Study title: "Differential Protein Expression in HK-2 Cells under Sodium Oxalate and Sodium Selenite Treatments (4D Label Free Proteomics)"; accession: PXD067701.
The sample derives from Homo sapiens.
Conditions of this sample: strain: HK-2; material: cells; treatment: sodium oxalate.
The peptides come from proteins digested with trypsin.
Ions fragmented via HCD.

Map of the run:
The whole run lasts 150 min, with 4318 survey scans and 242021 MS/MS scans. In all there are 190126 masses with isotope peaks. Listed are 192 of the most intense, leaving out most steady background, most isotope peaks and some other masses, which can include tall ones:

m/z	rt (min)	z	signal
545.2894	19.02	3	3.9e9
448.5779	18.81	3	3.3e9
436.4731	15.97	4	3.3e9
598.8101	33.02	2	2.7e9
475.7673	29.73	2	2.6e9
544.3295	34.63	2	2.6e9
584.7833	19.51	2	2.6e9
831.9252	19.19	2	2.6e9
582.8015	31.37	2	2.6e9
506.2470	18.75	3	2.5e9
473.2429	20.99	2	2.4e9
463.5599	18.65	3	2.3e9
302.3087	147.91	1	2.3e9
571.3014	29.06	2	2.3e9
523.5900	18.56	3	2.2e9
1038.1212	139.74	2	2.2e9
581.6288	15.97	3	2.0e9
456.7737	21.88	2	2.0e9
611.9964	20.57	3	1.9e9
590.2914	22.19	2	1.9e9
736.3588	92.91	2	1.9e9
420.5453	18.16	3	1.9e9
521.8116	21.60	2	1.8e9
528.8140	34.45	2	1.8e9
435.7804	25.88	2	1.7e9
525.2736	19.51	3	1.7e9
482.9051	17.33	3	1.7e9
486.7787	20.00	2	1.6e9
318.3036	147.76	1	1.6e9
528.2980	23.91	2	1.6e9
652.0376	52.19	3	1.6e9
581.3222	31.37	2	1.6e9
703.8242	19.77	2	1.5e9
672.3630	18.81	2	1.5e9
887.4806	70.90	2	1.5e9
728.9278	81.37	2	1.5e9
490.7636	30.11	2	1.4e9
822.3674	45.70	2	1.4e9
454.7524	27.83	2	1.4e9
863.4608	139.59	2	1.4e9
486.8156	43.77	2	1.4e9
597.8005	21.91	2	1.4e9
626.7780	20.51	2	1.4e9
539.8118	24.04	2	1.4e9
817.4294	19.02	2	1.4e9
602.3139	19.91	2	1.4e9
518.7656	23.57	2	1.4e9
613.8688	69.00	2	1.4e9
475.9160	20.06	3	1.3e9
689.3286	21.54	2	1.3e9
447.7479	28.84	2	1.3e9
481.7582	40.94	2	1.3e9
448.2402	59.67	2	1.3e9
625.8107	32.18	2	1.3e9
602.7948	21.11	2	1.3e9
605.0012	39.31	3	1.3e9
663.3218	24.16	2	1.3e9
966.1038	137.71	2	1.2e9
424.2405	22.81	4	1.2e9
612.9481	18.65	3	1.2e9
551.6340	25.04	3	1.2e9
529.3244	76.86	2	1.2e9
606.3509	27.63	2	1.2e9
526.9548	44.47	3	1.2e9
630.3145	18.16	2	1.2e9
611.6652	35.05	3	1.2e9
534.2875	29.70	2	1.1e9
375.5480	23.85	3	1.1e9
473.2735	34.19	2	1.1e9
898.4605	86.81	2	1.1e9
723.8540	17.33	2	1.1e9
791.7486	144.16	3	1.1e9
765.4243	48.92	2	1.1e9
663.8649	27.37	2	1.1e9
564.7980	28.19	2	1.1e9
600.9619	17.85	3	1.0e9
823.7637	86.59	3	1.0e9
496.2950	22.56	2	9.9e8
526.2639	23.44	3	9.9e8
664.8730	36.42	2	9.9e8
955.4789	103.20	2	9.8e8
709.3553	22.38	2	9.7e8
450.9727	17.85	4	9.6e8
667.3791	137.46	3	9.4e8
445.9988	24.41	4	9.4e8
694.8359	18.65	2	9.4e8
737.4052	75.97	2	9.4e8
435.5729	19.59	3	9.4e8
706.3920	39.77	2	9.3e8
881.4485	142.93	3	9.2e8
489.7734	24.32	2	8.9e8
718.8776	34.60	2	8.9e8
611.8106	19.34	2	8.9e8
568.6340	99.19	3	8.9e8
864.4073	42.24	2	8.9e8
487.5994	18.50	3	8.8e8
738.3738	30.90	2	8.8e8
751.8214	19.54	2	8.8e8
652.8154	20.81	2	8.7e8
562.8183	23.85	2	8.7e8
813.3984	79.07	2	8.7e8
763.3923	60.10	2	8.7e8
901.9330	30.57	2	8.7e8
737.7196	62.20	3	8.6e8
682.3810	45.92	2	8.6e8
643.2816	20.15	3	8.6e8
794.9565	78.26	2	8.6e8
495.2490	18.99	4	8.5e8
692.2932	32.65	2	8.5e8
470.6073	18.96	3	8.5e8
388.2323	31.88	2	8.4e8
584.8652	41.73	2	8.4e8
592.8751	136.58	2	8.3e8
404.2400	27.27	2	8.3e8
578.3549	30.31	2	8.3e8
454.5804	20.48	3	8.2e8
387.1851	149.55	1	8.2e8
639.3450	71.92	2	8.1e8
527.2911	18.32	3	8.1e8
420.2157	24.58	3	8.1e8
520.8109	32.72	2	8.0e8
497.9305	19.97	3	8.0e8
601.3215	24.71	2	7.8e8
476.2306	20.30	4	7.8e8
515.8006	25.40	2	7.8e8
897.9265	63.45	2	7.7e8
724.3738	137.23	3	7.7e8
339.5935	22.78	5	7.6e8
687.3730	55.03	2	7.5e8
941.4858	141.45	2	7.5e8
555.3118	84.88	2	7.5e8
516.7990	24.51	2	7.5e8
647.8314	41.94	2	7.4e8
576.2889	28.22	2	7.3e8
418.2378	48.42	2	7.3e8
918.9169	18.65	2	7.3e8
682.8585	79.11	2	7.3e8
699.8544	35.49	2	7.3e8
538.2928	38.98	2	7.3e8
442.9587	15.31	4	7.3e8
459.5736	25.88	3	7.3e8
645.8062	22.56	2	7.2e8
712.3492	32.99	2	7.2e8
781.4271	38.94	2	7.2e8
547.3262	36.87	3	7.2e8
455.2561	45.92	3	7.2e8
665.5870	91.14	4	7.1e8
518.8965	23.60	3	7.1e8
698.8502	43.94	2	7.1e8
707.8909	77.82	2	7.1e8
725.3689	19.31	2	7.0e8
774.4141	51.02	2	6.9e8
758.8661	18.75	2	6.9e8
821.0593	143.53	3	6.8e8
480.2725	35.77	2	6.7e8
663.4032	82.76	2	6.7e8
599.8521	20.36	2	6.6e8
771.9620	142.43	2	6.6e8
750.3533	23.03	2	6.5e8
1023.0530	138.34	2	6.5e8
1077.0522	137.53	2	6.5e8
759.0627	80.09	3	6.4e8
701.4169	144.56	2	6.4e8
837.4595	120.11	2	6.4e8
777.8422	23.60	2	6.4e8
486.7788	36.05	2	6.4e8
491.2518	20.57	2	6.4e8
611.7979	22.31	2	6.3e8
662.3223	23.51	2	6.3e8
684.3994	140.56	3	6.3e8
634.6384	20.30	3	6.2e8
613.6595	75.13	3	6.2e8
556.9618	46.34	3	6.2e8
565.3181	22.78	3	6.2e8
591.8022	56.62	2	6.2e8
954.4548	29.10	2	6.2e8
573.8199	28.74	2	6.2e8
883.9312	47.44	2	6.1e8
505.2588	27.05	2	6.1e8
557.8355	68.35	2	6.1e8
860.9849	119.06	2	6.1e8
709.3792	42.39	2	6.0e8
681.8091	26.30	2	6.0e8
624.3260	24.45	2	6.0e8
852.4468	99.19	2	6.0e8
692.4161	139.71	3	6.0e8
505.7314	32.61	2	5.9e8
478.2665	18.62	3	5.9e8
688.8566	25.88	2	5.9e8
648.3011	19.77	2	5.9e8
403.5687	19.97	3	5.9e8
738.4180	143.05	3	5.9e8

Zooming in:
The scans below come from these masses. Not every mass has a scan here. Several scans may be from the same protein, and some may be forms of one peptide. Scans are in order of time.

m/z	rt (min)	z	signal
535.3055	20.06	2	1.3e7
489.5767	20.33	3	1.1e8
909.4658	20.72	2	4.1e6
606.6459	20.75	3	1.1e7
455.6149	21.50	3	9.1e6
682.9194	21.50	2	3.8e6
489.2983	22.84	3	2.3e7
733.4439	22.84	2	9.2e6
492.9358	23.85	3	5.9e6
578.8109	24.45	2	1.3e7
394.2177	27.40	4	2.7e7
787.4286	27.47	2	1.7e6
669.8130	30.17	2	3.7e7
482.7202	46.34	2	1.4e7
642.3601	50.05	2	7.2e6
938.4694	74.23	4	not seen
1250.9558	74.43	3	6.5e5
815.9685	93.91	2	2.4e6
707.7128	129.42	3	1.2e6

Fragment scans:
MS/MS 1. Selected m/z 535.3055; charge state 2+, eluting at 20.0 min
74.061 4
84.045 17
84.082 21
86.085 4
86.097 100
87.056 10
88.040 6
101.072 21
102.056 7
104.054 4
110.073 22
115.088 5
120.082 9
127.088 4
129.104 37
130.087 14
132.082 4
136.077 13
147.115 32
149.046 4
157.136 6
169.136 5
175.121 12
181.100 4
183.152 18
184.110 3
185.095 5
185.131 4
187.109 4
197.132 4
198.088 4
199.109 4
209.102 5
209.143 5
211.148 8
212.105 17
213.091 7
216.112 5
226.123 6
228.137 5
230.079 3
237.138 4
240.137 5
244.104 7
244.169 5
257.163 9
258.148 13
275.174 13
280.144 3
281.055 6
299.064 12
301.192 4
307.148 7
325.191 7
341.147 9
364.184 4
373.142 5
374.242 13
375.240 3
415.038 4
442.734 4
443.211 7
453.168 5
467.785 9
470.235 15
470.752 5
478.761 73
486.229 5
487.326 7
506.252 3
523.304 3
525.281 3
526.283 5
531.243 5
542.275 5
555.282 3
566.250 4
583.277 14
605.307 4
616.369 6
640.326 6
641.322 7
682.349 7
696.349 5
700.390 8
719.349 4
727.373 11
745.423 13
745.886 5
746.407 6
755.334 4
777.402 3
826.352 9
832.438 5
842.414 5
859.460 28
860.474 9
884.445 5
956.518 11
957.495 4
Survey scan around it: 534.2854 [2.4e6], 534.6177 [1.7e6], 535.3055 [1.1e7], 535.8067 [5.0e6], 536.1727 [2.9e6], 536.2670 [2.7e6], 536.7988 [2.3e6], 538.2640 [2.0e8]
Proposed peptide: LPNEEIVQK (99%)
Assignments: 84.05 (E-H2O immonium), 84.08 (K-NH3 immonium), 86.10 (L/I immonium), 87.06 (N immonium), 101.07 (Q immonium), 102.06 (E immonium), 129.10 (y1-H2O), 130.09 (y1-NH3), 147.12 (y1), 183.15 (a2), 184.11 (internal-PN-CO), 211.15 (b2), 212.11 (internal-PN), 228.14 (internal-VQ), 244.17 (y4++), 257.16 (y2-H2O), 258.15 (y2-NH3), 275.17 (y2), 325.19 (b3), 341.15 (internal-PNE), 373.14 (internal-NEE), 374.24 (y3), 470.24 (y8-NH3++), 478.76 (y8++), 487.33 (y4), 555.28 (a5), 566.25 (b5-NH3), 583.28 (b5), 616.37 (y5), 682.35 (internal-PNEEIV), 696.35 (b6), 745.42 (y6), 777.40 (b7-H2O), 842.41 (y7-NH3), 859.46 (y7), 956.52 (y8)

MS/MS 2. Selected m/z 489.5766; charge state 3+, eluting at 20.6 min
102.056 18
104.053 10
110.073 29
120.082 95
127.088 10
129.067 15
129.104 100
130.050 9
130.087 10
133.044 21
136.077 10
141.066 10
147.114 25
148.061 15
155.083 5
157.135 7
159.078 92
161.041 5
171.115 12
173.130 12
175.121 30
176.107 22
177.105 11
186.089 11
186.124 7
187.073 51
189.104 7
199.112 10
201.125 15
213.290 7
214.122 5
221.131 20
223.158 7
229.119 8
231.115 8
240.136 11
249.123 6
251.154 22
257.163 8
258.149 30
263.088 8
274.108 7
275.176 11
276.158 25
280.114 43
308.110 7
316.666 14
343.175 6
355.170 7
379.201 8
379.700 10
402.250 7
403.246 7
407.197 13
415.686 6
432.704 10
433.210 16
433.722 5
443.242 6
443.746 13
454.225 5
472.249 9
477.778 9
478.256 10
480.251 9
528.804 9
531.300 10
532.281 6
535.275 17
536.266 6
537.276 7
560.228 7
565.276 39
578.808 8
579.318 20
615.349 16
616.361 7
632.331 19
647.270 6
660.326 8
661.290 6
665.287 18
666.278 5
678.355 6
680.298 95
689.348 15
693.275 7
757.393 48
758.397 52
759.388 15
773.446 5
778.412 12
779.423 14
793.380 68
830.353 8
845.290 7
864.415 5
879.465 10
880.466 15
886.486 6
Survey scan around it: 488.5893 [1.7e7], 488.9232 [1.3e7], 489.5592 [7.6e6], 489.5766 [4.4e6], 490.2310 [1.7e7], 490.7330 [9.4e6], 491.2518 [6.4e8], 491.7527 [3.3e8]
Proposed peptide: KDYEEIGPSIC[Carbamidomethyl]R (90%)
Assignments: 102.06 (E immonium), 133.04 (C(cam) immonium), 136.08 (Y immonium), 175.12 (y1), 316.67 (y5++), 379.20 (a3), 407.20 (b3), 535.28 (y4), 632.33 (y5), 647.27 (b5-H2O), 661.29 (y11-NH3++), 665.29 (b5), 689.35 (y6)

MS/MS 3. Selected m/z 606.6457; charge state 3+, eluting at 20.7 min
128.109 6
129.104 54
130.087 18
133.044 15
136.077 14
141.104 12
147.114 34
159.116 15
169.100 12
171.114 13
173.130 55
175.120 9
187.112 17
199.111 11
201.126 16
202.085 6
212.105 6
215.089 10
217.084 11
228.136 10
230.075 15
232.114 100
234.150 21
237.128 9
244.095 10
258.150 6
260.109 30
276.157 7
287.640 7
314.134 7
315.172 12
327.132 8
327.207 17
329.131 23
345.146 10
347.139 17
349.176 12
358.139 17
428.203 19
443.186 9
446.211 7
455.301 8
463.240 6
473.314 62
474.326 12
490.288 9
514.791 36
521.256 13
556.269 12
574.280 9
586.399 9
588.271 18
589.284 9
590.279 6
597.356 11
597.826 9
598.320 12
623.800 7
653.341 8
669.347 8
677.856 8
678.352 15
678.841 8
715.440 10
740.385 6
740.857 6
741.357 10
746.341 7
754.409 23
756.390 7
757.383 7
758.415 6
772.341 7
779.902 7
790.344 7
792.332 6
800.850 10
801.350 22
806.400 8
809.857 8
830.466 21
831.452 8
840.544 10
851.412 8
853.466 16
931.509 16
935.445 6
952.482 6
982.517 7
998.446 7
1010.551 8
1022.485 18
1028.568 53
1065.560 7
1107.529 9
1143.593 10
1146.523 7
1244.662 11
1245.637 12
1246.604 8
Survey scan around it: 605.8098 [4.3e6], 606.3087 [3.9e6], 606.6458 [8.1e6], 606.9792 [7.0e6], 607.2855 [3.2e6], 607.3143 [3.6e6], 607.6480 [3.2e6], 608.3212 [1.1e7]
Proposed peptide: C[Carbamidomethyl]VSVQTDPTDEIPTKK (99%)
Assignments: 129.10 (y1-H2O), 130.09 (y1-NH3), 133.04 (a1), 147.11 (y1), 232.11 (a2), 260.11 (b2), 314.13 (internal-TDP), 327.21 (internal-PTK), 329.13 (b3-H2O), 347.14 (b3), 428.20 (b4-H2O), 446.21 (b4), 455.30 (y4-H2O), 473.31 (y4), 514.79 (y9++), 556.27 (b5-H2O), 574.28 (b5), 586.40 (y5), 677.86 (y12-H2O++), 678.35 (y12-NH3++), 715.44 (y6), 772.34 (b7-H2O), 779.90 (y14++), 790.34 (b7), 830.47 (y7), 931.51 (y8), 1010.55 (y9-H2O), 1028.57 (y9), 1143.59 (y10), 1244.66 (y11)

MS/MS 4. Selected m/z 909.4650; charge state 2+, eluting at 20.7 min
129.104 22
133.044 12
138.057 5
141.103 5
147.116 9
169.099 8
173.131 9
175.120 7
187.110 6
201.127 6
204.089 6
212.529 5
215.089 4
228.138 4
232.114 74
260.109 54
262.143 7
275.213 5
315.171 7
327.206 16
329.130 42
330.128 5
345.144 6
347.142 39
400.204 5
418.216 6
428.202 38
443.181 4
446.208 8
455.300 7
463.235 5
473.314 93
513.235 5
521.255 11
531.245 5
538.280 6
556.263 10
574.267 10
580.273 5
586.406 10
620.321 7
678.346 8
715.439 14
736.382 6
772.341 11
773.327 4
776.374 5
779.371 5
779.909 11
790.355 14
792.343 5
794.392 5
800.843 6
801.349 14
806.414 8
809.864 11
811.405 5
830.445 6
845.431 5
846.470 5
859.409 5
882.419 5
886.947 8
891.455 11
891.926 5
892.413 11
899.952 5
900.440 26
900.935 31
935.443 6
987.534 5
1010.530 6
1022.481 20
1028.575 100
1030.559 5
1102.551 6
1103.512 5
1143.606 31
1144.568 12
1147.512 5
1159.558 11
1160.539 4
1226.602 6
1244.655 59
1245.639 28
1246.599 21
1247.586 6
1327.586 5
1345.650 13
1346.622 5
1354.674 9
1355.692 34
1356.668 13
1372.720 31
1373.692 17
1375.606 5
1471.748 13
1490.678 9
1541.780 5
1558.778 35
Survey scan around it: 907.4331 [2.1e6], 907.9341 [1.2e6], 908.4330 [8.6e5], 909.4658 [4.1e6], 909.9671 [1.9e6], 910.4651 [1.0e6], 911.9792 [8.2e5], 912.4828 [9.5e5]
Same neutral mass as scan 3, at another charge and at about the same time. Recurring here: scan 3's y1, y4, y5, y6, y9, y10, y11 and y14++.
Proposed peptide: C[Carbamidomethyl]VSVQTDPTDEIPTKK (99%)
Assignments: 129.10 (y1-H2O), 133.04 (a1), 147.12 (y1), 169.10 (internal-VS-H2O), 187.11 (internal-VS), 228.14 (internal-VQ), 232.11 (a2), 260.11 (b2), 275.21 (y2), 315.17 (internal-SVQ), 327.21 (internal-PTK), 329.13 (b3-H2O), 345.14 (internal-QTD), 347.14 (b3), 418.22 (a4), 428.20 (b4-H2O), 443.18 (internal-PTDE), 446.21 (b4), 455.30 (y4-H2O), 473.31 (y4), 556.26 (b5-H2O), 574.27 (b5), 586.41 (y5), 678.35 (y12-NH3++), 715.44 (y6), 736.38 (y13++), 772.34 (b7-H2O), 773.33 (b7-NH3), 779.91 (y14++), 790.36 (b7), 900.44 (precursor-H2O++), 900.94 (precursor-NH3++), 1028.58 (y9), 1143.61 (y10), 1226.60 (y11-H2O), 1244.66 (y11), 1327.59 (b12-H2O), 1354.67 (y12-H2O), 1355.69 (y12-NH3), 1372.72 (y12), 1471.75 (y13), 1541.78 (y14-NH3), 1558.78 (y14)

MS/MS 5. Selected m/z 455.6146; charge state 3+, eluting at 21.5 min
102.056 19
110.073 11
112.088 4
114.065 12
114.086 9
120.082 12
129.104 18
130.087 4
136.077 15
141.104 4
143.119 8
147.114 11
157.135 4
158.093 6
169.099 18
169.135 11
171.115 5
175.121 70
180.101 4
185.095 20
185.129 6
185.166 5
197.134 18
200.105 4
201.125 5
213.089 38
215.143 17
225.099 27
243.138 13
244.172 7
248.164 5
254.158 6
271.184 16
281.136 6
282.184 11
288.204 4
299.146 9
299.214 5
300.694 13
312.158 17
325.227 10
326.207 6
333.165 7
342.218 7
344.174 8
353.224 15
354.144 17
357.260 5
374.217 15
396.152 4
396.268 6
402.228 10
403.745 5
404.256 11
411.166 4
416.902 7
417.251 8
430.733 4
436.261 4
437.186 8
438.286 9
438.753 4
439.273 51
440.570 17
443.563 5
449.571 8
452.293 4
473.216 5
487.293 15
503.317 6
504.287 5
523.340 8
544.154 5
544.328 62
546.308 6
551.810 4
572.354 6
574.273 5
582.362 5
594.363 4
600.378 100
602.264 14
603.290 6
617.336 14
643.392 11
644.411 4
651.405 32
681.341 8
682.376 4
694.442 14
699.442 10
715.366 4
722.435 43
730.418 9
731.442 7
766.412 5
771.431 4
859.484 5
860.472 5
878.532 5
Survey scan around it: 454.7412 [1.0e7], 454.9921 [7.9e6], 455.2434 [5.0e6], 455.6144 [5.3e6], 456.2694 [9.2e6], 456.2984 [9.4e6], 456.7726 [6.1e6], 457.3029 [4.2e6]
Proposed peptide: RPVVAAGAVGLAQR (99%)
Assignments: 112.09 (R-NH3 immonium), 158.09 (y1-NH3), 175.12 (y1), 200.11 (internal-AAG), 254.16 (b2), 326.21 (b7++), 353.22 (b3), 374.22 (y3), 452.29 (b4), 487.29 (y4), 523.34 (b5), 544.33 (y5), 594.36 (b6), 643.39 (y6), 651.41 (b7), 694.44 (a8), 722.44 (b8), 878.53 (b10)

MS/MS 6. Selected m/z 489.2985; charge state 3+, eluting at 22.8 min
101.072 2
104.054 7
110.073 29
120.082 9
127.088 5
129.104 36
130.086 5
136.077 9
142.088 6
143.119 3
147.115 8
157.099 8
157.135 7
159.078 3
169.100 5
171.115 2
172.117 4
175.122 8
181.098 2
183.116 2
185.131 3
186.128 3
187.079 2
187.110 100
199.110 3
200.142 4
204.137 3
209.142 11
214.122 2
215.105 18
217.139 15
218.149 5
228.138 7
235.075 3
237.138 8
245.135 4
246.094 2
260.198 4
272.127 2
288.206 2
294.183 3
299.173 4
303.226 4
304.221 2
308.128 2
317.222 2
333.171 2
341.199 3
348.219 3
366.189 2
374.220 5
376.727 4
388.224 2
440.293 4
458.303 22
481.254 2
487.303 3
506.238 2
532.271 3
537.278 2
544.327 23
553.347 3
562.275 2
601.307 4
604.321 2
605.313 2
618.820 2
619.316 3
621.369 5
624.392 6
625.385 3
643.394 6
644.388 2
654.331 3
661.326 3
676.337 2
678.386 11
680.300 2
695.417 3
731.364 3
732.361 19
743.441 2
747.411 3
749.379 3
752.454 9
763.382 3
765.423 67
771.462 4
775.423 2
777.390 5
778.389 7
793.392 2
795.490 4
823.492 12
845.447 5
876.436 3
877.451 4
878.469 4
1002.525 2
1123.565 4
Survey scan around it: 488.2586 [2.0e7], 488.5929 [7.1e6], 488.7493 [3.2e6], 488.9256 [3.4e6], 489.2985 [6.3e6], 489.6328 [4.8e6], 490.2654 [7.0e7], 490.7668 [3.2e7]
Against scan 5, this peptide measures about 101.05 Da heavier. Recurring here: scan 5's y1, y3, y4, y5 and y6. Shifted by that mass, divided by the ion's charge: scan 5's b4 to 553.35 (b5 here), b5 to 624.39 (b6 here), b7 to 752.45 (b8 here), b7++ to 376.73 (b8++ here), b8 to 823.49 (b9 here).
Proposed peptide: TRPVVAAGAVGLAQR (99%)
Assignments: 101.07 (Q immonium), 175.12 (y1), 348.22 (b7++), 374.22 (y3), 376.73 (b8++), 487.30 (y4), 544.33 (y5), 553.35 (b5), 624.39 (b6), 643.39 (y6), 752.45 (b8), 771.46 (y8), 795.49 (a9), 823.49 (b9)

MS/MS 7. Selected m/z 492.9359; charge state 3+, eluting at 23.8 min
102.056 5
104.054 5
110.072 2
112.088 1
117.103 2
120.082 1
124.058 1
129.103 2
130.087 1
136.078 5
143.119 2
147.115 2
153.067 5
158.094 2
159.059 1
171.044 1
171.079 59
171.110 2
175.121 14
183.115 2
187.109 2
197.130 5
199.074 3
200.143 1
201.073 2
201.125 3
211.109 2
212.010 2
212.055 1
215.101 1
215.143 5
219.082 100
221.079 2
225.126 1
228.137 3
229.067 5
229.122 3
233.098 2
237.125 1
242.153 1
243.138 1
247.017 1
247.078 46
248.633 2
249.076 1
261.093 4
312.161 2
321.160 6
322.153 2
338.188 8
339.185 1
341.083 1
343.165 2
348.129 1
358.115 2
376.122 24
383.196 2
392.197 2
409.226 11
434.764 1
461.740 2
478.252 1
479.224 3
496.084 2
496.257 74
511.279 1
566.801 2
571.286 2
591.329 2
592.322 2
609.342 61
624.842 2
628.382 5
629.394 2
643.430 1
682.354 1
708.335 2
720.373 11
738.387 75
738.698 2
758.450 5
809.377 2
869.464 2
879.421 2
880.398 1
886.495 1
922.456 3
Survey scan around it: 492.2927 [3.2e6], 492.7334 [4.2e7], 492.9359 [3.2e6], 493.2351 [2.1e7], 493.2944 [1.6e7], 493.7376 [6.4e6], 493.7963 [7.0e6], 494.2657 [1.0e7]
Proposed peptide: IDVQVITHHMQR (75%)
Assignments: 104.05 (M immonium), 110.07 (H immonium), 112.09 (R-NH3 immonium), 158.09 (y1-NH3), 175.12 (y1), 201.13 (a2), 211.11 (b2-H2O), 229.12 (b2), 461.74 (y7++), 511.28 (y8++), 566.80 (y9-NH3++), 571.29 (y4), 624.84 (y10++), 682.35 (y11++), 708.34 (y5), 809.38 (y6), 922.46 (y7)

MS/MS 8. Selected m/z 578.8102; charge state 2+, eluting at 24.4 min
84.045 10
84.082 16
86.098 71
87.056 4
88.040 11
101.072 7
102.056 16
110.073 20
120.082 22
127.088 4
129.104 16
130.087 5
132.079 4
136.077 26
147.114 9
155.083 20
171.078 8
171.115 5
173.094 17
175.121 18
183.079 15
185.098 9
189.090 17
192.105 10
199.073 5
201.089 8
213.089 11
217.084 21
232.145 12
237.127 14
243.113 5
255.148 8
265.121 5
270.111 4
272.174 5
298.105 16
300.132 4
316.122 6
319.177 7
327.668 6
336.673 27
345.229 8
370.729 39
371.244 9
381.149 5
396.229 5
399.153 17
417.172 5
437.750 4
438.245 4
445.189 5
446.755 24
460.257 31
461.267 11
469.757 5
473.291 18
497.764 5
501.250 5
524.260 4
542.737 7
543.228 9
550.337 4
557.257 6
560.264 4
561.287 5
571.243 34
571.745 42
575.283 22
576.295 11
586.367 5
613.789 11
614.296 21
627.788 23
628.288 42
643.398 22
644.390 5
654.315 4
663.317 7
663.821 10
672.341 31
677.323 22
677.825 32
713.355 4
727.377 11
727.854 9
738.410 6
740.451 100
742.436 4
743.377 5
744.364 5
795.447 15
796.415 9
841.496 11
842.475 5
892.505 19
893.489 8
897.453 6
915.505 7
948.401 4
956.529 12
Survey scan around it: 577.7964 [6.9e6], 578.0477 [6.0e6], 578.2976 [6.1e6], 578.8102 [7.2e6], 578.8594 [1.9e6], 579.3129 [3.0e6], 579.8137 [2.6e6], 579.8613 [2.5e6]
Proposed peptide: EADTPGIQIGR (99%)
Assignments: 84.05 (E-H2O immonium), 86.10 (L/I immonium), 88.04 (D immonium), 101.07 (Q immonium), 102.06 (a1), 173.09 (a2), 175.12 (y1), 183.08 (b2-H2O), 201.09 (b2), 232.15 (y2), 298.11 (b3-H2O), 316.12 (b3), 345.23 (y3), 370.73 (y7++), 396.23 (internal-PGIQ), 399.15 (b4-H2O), 417.17 (b4), 469.76 (y9-H2O++), 473.29 (y4), 571.24 (b6), 586.37 (y5), 643.40 (y6), 740.45 (y7), 841.50 (y8), 956.53 (y9)

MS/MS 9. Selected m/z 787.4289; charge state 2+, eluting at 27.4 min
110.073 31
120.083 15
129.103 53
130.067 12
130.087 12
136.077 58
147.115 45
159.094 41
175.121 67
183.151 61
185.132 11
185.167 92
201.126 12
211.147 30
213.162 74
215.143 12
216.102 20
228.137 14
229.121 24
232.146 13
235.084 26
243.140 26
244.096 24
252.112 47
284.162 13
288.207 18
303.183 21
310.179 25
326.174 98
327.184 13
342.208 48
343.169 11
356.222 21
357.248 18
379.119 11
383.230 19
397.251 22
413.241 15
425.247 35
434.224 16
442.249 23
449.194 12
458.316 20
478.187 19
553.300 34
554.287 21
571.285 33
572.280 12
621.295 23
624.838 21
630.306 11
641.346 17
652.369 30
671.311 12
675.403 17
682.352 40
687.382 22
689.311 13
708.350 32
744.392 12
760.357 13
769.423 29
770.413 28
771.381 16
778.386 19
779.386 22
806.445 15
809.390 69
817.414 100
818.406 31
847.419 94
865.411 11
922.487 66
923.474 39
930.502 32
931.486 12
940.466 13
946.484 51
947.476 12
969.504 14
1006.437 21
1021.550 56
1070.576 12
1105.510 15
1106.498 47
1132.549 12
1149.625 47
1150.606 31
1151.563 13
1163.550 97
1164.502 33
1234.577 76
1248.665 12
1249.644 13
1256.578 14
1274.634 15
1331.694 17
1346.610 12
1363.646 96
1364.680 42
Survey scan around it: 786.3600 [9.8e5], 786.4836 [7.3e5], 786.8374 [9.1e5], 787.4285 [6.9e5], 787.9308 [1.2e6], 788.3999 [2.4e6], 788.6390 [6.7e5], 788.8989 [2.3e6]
Proposed peptide: PIDVQVITHHMQR (99%)
Assignments: 110.07 (H immonium), 175.12 (y1), 183.15 (a2), 211.15 (b2), 303.18 (y2), 326.17 (b3), 397.25 (a4), 425.25 (b4), 434.22 (y3), 553.30 (b5), 571.29 (y4), 624.84 (y10++), 652.37 (b6), 682.35 (y11++), 708.35 (y5), 809.39 (y6), 922.49 (y7), 1021.55 (y8), 1132.55 (y9-NH3), 1149.63 (y9), 1248.67 (y10)

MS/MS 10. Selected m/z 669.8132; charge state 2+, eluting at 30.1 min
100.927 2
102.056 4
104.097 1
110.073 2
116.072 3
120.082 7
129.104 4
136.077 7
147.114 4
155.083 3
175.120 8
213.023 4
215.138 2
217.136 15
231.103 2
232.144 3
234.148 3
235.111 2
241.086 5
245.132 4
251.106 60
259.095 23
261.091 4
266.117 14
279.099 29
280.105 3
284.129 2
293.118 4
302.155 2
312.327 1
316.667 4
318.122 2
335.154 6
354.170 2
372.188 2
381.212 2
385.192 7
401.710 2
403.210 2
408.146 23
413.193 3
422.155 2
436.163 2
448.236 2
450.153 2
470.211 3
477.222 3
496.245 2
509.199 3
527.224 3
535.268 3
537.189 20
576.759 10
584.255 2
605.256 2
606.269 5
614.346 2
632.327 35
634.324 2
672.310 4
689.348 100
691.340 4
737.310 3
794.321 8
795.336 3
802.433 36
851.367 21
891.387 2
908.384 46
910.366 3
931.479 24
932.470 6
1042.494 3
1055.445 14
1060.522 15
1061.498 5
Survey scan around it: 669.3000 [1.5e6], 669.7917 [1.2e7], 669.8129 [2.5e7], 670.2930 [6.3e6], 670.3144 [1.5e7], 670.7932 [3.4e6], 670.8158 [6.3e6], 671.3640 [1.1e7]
Relative to scan 2, this peptide measures about 128.10 Da lighter. Shared peaks include scan 2's y1, y4, y5, y5++ and y6. Moved by the same mass: scan 2's b3 to 279.10 (b2 here), b5 to 537.19 (b4 here).
Proposed peptide: DYEEIGPSIC[Carbamidomethyl]R (99%)
Assignments: 102.06 (E immonium), 136.08 (Y immonium), 155.08 (internal-GP), 175.12 (y1), 241.09 (internal-EE-H2O), 251.11 (a2), 259.10 (internal-EE), 261.09 (b2-H2O), 279.10 (b2), 293.12 (internal-YE), 316.67 (y5++), 318.12 (y2-NH3), 335.15 (y2), 408.15 (b3), 448.24 (y3), 535.27 (y4), 537.19 (b4), 632.33 (y5), 672.31 (y6-NH3), 689.35 (y6), 802.43 (y7), 891.39 (b8), 931.48 (y8), 1042.49 (y9-H2O), 1060.52 (y9)

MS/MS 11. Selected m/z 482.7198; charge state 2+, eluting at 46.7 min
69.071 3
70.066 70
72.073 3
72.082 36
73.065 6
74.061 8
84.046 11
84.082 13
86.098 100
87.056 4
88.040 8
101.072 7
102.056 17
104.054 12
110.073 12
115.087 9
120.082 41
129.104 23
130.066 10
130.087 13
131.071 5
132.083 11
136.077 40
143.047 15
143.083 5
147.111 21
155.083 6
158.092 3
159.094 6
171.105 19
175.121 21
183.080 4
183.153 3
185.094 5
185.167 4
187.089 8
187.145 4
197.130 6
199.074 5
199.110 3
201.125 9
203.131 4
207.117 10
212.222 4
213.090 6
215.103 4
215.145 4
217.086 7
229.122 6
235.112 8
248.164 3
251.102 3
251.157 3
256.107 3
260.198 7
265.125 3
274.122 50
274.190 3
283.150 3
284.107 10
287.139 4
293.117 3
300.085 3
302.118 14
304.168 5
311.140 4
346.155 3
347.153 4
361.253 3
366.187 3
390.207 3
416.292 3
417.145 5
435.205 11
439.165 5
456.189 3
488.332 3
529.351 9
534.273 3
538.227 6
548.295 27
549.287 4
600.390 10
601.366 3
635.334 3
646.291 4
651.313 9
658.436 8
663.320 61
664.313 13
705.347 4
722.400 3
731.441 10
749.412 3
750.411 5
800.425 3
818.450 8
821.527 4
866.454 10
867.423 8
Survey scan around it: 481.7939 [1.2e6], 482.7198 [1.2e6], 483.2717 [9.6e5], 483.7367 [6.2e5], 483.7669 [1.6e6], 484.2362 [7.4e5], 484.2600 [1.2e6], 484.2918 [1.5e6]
Proposed peptide: DWDLMER (98%)
Assignments: 84.05 (E-H2O immonium), 86.10 (L/I immonium), 88.04 (a1), 102.06 (E immonium), 104.05 (M immonium), 158.09 (y1-NH3), 159.09 (W immonium), 175.12 (y1), 274.12 (a2), 284.11 (b2-H2O), 287.14 (y2-NH3), 302.12 (b2), 304.17 (y2), 417.15 (b3), 435.21 (y3), 548.30 (y4), 646.29 (y5-NH3), 663.32 (y5)

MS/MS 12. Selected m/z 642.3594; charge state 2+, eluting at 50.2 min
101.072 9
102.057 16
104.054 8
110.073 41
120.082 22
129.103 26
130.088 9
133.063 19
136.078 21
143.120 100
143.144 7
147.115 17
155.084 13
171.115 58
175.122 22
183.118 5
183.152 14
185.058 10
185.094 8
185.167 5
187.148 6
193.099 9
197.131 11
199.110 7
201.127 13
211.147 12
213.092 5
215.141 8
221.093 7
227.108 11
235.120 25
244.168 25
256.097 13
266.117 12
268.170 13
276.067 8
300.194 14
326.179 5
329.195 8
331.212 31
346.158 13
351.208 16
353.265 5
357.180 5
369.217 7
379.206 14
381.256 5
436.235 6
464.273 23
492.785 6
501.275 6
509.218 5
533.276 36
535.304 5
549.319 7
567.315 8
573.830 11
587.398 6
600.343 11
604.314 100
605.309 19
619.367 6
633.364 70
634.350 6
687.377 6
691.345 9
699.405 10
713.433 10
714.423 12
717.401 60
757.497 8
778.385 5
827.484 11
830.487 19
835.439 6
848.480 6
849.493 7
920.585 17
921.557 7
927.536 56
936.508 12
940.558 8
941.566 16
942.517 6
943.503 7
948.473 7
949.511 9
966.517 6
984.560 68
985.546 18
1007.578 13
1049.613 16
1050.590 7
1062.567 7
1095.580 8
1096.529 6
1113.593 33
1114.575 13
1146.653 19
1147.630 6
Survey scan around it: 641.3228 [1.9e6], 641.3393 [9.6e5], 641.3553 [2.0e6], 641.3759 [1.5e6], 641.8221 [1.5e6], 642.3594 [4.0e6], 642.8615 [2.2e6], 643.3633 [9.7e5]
Proposed peptide: GIEGPLLASDVGR (99%)
Assignments: 102.06 (E immonium), 143.12 (a2), 171.12 (b2), 175.12 (y1), 268.17 (internal-GPL), 331.21 (y3), 357.18 (b4), 381.26 (internal-GPLL), 464.27 (y9++), 492.79 (y10++), 533.28 (y5), 549.32 (b6-H2O), 567.32 (b6), 604.31 (y6), 633.36 (precursor-H2O++), 717.40 (y7), 830.49 (y8), 927.54 (y9), 984.56 (y10), 1095.58 (y11-H2O), 1113.59 (y11)

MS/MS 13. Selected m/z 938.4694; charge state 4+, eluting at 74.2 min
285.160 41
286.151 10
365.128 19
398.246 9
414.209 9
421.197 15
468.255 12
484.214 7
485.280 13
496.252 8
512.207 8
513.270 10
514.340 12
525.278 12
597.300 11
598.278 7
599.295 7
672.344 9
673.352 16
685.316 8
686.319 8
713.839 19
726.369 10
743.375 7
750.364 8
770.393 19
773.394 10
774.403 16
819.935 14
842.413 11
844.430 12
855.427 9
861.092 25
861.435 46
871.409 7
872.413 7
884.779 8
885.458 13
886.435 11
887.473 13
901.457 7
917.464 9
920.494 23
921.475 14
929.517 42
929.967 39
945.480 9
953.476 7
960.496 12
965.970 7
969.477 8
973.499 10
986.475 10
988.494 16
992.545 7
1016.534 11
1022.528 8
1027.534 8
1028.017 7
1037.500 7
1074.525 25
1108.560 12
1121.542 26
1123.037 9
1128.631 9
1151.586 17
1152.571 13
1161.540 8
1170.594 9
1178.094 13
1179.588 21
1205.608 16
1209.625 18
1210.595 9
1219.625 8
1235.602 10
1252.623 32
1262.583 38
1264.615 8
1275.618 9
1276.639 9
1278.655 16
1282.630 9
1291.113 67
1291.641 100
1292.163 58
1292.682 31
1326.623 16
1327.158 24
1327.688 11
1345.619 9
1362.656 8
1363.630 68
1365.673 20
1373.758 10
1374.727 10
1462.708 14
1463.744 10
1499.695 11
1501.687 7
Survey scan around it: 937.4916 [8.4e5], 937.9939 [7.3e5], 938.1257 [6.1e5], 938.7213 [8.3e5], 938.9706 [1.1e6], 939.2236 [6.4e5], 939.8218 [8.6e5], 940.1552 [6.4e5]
Proposed peptide: GINLSSGDQNLAPEIGMQEIALHSGEEPHAEEHLK (90%)
Assignments: 285.16 (b3), 398.25 (b4), 468.26 (b5-NH3), 485.28 (b5), 726.37 (y6), 750.36 (y13++), 842.41 (y15++), 861.09 (y23+++), 872.41 (b9), 884.78 (y24+++), 960.50 (y8), 986.48 (b10), 1121.54 (y20++), 1152.57 (b12-H2O), 1170.59 (b12), 1178.09 (y21++), 1275.62 (y11), 1282.63 (y23-NH3++), 1291.11 (y23++), 1326.62 (y24++), 1345.62 (y12-NH3), 1362.66 (y12), 1499.70 (y13)

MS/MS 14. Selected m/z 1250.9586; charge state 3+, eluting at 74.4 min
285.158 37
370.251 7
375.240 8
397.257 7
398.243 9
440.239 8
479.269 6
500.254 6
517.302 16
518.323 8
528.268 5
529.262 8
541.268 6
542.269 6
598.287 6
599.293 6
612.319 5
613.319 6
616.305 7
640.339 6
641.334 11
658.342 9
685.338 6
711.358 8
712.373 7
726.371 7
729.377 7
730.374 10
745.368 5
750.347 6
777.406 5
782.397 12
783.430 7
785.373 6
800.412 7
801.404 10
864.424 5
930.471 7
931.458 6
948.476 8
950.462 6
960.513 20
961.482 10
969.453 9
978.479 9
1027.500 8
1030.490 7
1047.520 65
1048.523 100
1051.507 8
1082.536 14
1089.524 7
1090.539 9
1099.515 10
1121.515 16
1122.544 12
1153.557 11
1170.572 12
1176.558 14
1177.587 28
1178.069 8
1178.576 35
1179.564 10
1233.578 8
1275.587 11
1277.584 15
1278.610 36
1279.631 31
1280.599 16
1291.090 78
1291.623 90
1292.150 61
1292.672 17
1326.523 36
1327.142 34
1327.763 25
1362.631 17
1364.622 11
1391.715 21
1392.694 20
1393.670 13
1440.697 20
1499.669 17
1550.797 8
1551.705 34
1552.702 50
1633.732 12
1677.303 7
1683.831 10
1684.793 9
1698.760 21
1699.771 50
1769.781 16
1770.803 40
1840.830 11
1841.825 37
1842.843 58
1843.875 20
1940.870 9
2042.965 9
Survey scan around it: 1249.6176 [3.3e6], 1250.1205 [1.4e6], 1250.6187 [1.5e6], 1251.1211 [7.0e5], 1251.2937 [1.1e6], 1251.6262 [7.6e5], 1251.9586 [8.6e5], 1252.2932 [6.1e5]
The same neutral mass as scan 13, in a different charge state and at about the same time. Recurring here: that scan's b3, b4, b12, y6, y12, y13, y13++ and y21++.
Proposed peptide: GINLSSGDQNLAPEIGMQEIALHSGEEPHAEEHLK (90%)
Assignments: 285.16 (b3), 397.26 (y3), 398.24 (b4), 726.37 (y6), 750.35 (y13++), 1027.50 (y18++), 1089.52 (y9), 1121.52 (y20++), 1153.56 (b12-NH3), 1170.57 (b12), 1178.07 (y21++), 1233.58 (y22-H2O++), 1275.59 (y11), 1362.63 (y12), 1499.67 (y13), 1677.30 (y31++), 1683.83 (y15)

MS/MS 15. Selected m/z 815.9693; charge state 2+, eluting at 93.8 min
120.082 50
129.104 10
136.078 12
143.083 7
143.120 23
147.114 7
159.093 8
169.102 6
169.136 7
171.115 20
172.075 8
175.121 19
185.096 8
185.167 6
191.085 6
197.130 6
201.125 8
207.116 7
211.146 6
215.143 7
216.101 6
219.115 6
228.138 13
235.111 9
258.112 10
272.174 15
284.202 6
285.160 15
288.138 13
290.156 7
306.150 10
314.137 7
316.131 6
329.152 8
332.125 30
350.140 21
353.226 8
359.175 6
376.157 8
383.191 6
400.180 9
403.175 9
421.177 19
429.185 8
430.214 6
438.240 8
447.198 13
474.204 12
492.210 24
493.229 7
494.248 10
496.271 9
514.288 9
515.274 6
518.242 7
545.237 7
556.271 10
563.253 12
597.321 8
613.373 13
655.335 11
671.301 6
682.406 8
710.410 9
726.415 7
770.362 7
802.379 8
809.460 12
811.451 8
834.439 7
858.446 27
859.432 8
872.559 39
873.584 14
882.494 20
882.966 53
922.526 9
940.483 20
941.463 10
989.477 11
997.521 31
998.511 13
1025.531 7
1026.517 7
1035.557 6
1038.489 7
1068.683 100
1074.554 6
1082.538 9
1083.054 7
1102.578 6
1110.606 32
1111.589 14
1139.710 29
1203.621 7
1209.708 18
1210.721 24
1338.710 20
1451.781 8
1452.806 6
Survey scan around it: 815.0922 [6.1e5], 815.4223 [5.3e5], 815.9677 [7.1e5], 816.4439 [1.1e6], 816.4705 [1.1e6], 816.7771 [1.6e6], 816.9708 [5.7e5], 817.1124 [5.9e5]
Proposed peptide: DSFAAAPVPTTTLVLK (90%)
Assignments: 120.08 (F immonium), 129.10 (y1-H2O), 147.11 (y1), 288.14 (internal-SFA-H2O), 306.15 (internal-SFA), 332.13 (b3-H2O), 350.14 (b3), 421.18 (b4), 474.20 (b5-H2O), 492.21 (b5), 545.24 (b6-H2O), 563.25 (b6), 872.56 (y8), 1068.68 (y10), 1139.71 (y11)

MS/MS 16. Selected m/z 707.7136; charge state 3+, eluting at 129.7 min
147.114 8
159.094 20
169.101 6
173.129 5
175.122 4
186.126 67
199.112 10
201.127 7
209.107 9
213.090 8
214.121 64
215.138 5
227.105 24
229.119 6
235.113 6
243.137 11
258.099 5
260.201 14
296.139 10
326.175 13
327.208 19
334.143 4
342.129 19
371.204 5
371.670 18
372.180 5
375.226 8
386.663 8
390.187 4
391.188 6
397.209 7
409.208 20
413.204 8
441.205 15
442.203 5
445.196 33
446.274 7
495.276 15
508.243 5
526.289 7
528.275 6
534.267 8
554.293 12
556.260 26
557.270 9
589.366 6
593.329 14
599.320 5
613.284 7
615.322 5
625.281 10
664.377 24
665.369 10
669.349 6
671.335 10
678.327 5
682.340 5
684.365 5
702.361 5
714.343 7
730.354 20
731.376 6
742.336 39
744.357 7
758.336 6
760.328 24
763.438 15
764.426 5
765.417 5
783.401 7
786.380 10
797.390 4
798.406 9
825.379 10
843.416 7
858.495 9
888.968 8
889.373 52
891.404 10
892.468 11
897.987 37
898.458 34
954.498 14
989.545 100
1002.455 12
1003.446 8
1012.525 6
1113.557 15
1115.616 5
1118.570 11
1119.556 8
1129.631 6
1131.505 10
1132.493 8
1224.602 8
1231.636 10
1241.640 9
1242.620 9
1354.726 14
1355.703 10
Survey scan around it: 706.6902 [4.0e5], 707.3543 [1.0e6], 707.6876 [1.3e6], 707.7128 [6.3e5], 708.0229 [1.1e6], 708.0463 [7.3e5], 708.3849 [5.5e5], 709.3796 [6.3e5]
Proposed peptide: NVIPDEVLQTLLDHYSHK (99%)
Assignments: 147.11 (y1), 186.13 (a2), 214.12 (b2), 327.21 (b3), 371.20 (y3), 534.27 (y4), 669.35 (y11-NH3++), 671.34 (y5), 783.40 (y13-NH3++), 888.97 (y15-H2O++), 954.50 (y16++), 1012.53 (y8), 1113.56 (y9), 1224.60 (y10-NH3), 1241.64 (y10), 1354.73 (y11)

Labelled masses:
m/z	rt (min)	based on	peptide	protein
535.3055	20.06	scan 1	LPNEEIVQK	SON
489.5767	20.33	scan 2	KDYEEIGPSIC[Carbamidomethyl]R	ACTR3
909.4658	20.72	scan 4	C[Carbamidomethyl]VSVQTDPTDEIPTKK	SON
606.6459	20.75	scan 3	C[Carbamidomethyl]VSVQTDPTDEIPTKK	SON
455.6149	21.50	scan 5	RPVVAAGAVGLAQR	ACADM
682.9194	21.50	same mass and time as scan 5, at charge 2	RPVVAAGAVGLAQR	ACADM
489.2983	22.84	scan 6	TRPVVAAGAVGLAQR	ACADM
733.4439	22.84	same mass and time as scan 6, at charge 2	TRPVVAAGAVGLAQR	ACADM
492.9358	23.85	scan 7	IDVQVITHHMQR (uncertain)	ACTR3, if the peptide is right
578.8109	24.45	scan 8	EADTPGIQIGR	ACADM
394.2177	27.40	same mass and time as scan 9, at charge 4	PIDVQVITHHMQR	ACTR3
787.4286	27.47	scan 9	PIDVQVITHHMQR	ACTR3
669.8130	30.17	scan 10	DYEEIGPSIC[Carbamidomethyl]R	ACTR3
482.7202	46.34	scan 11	DWDLMER	ACTR3 (or a close relative)
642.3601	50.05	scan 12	GIEGPLLASDVGR	SON
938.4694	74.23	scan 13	GINLSSGDQNLAPEIGMQEIALHSGEEPHAEEHLK	SON
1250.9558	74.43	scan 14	GINLSSGDQNLAPEIGMQEIALHSGEEPHAEEHLK	SON
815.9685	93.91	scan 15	DSFAAAPVPTTTLVLK	SON
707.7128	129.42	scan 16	NVIPDEVLQTLLDHYSHK	ZNF148

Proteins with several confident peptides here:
- Scans 1, 3, 4, 12, 13, 14 and 15: 5 peptides of Protein SON (SON, P18583). These scans cover residues 56-64, 92-107, 243-258, 1486-1520 and 1751-1763 of its 2426 residues.
- Scans 2, 9, 10 and 11: 4 peptides of Actin-related protein 3 (ACTR3, P61158). These scans cover residues 85-91, 362-374 and 398-409 of its 418 residues. 1 of the peptides could also come from a close relative. Scan 7 may belong here too.
- Scans 5, 6 and 8: 3 peptides of Medium-chain specific acyl-CoA dehydrogenase, mitochondrial (ACADM, P11310). These scans cover residues 225-235 and 280-294 of its 421 residues.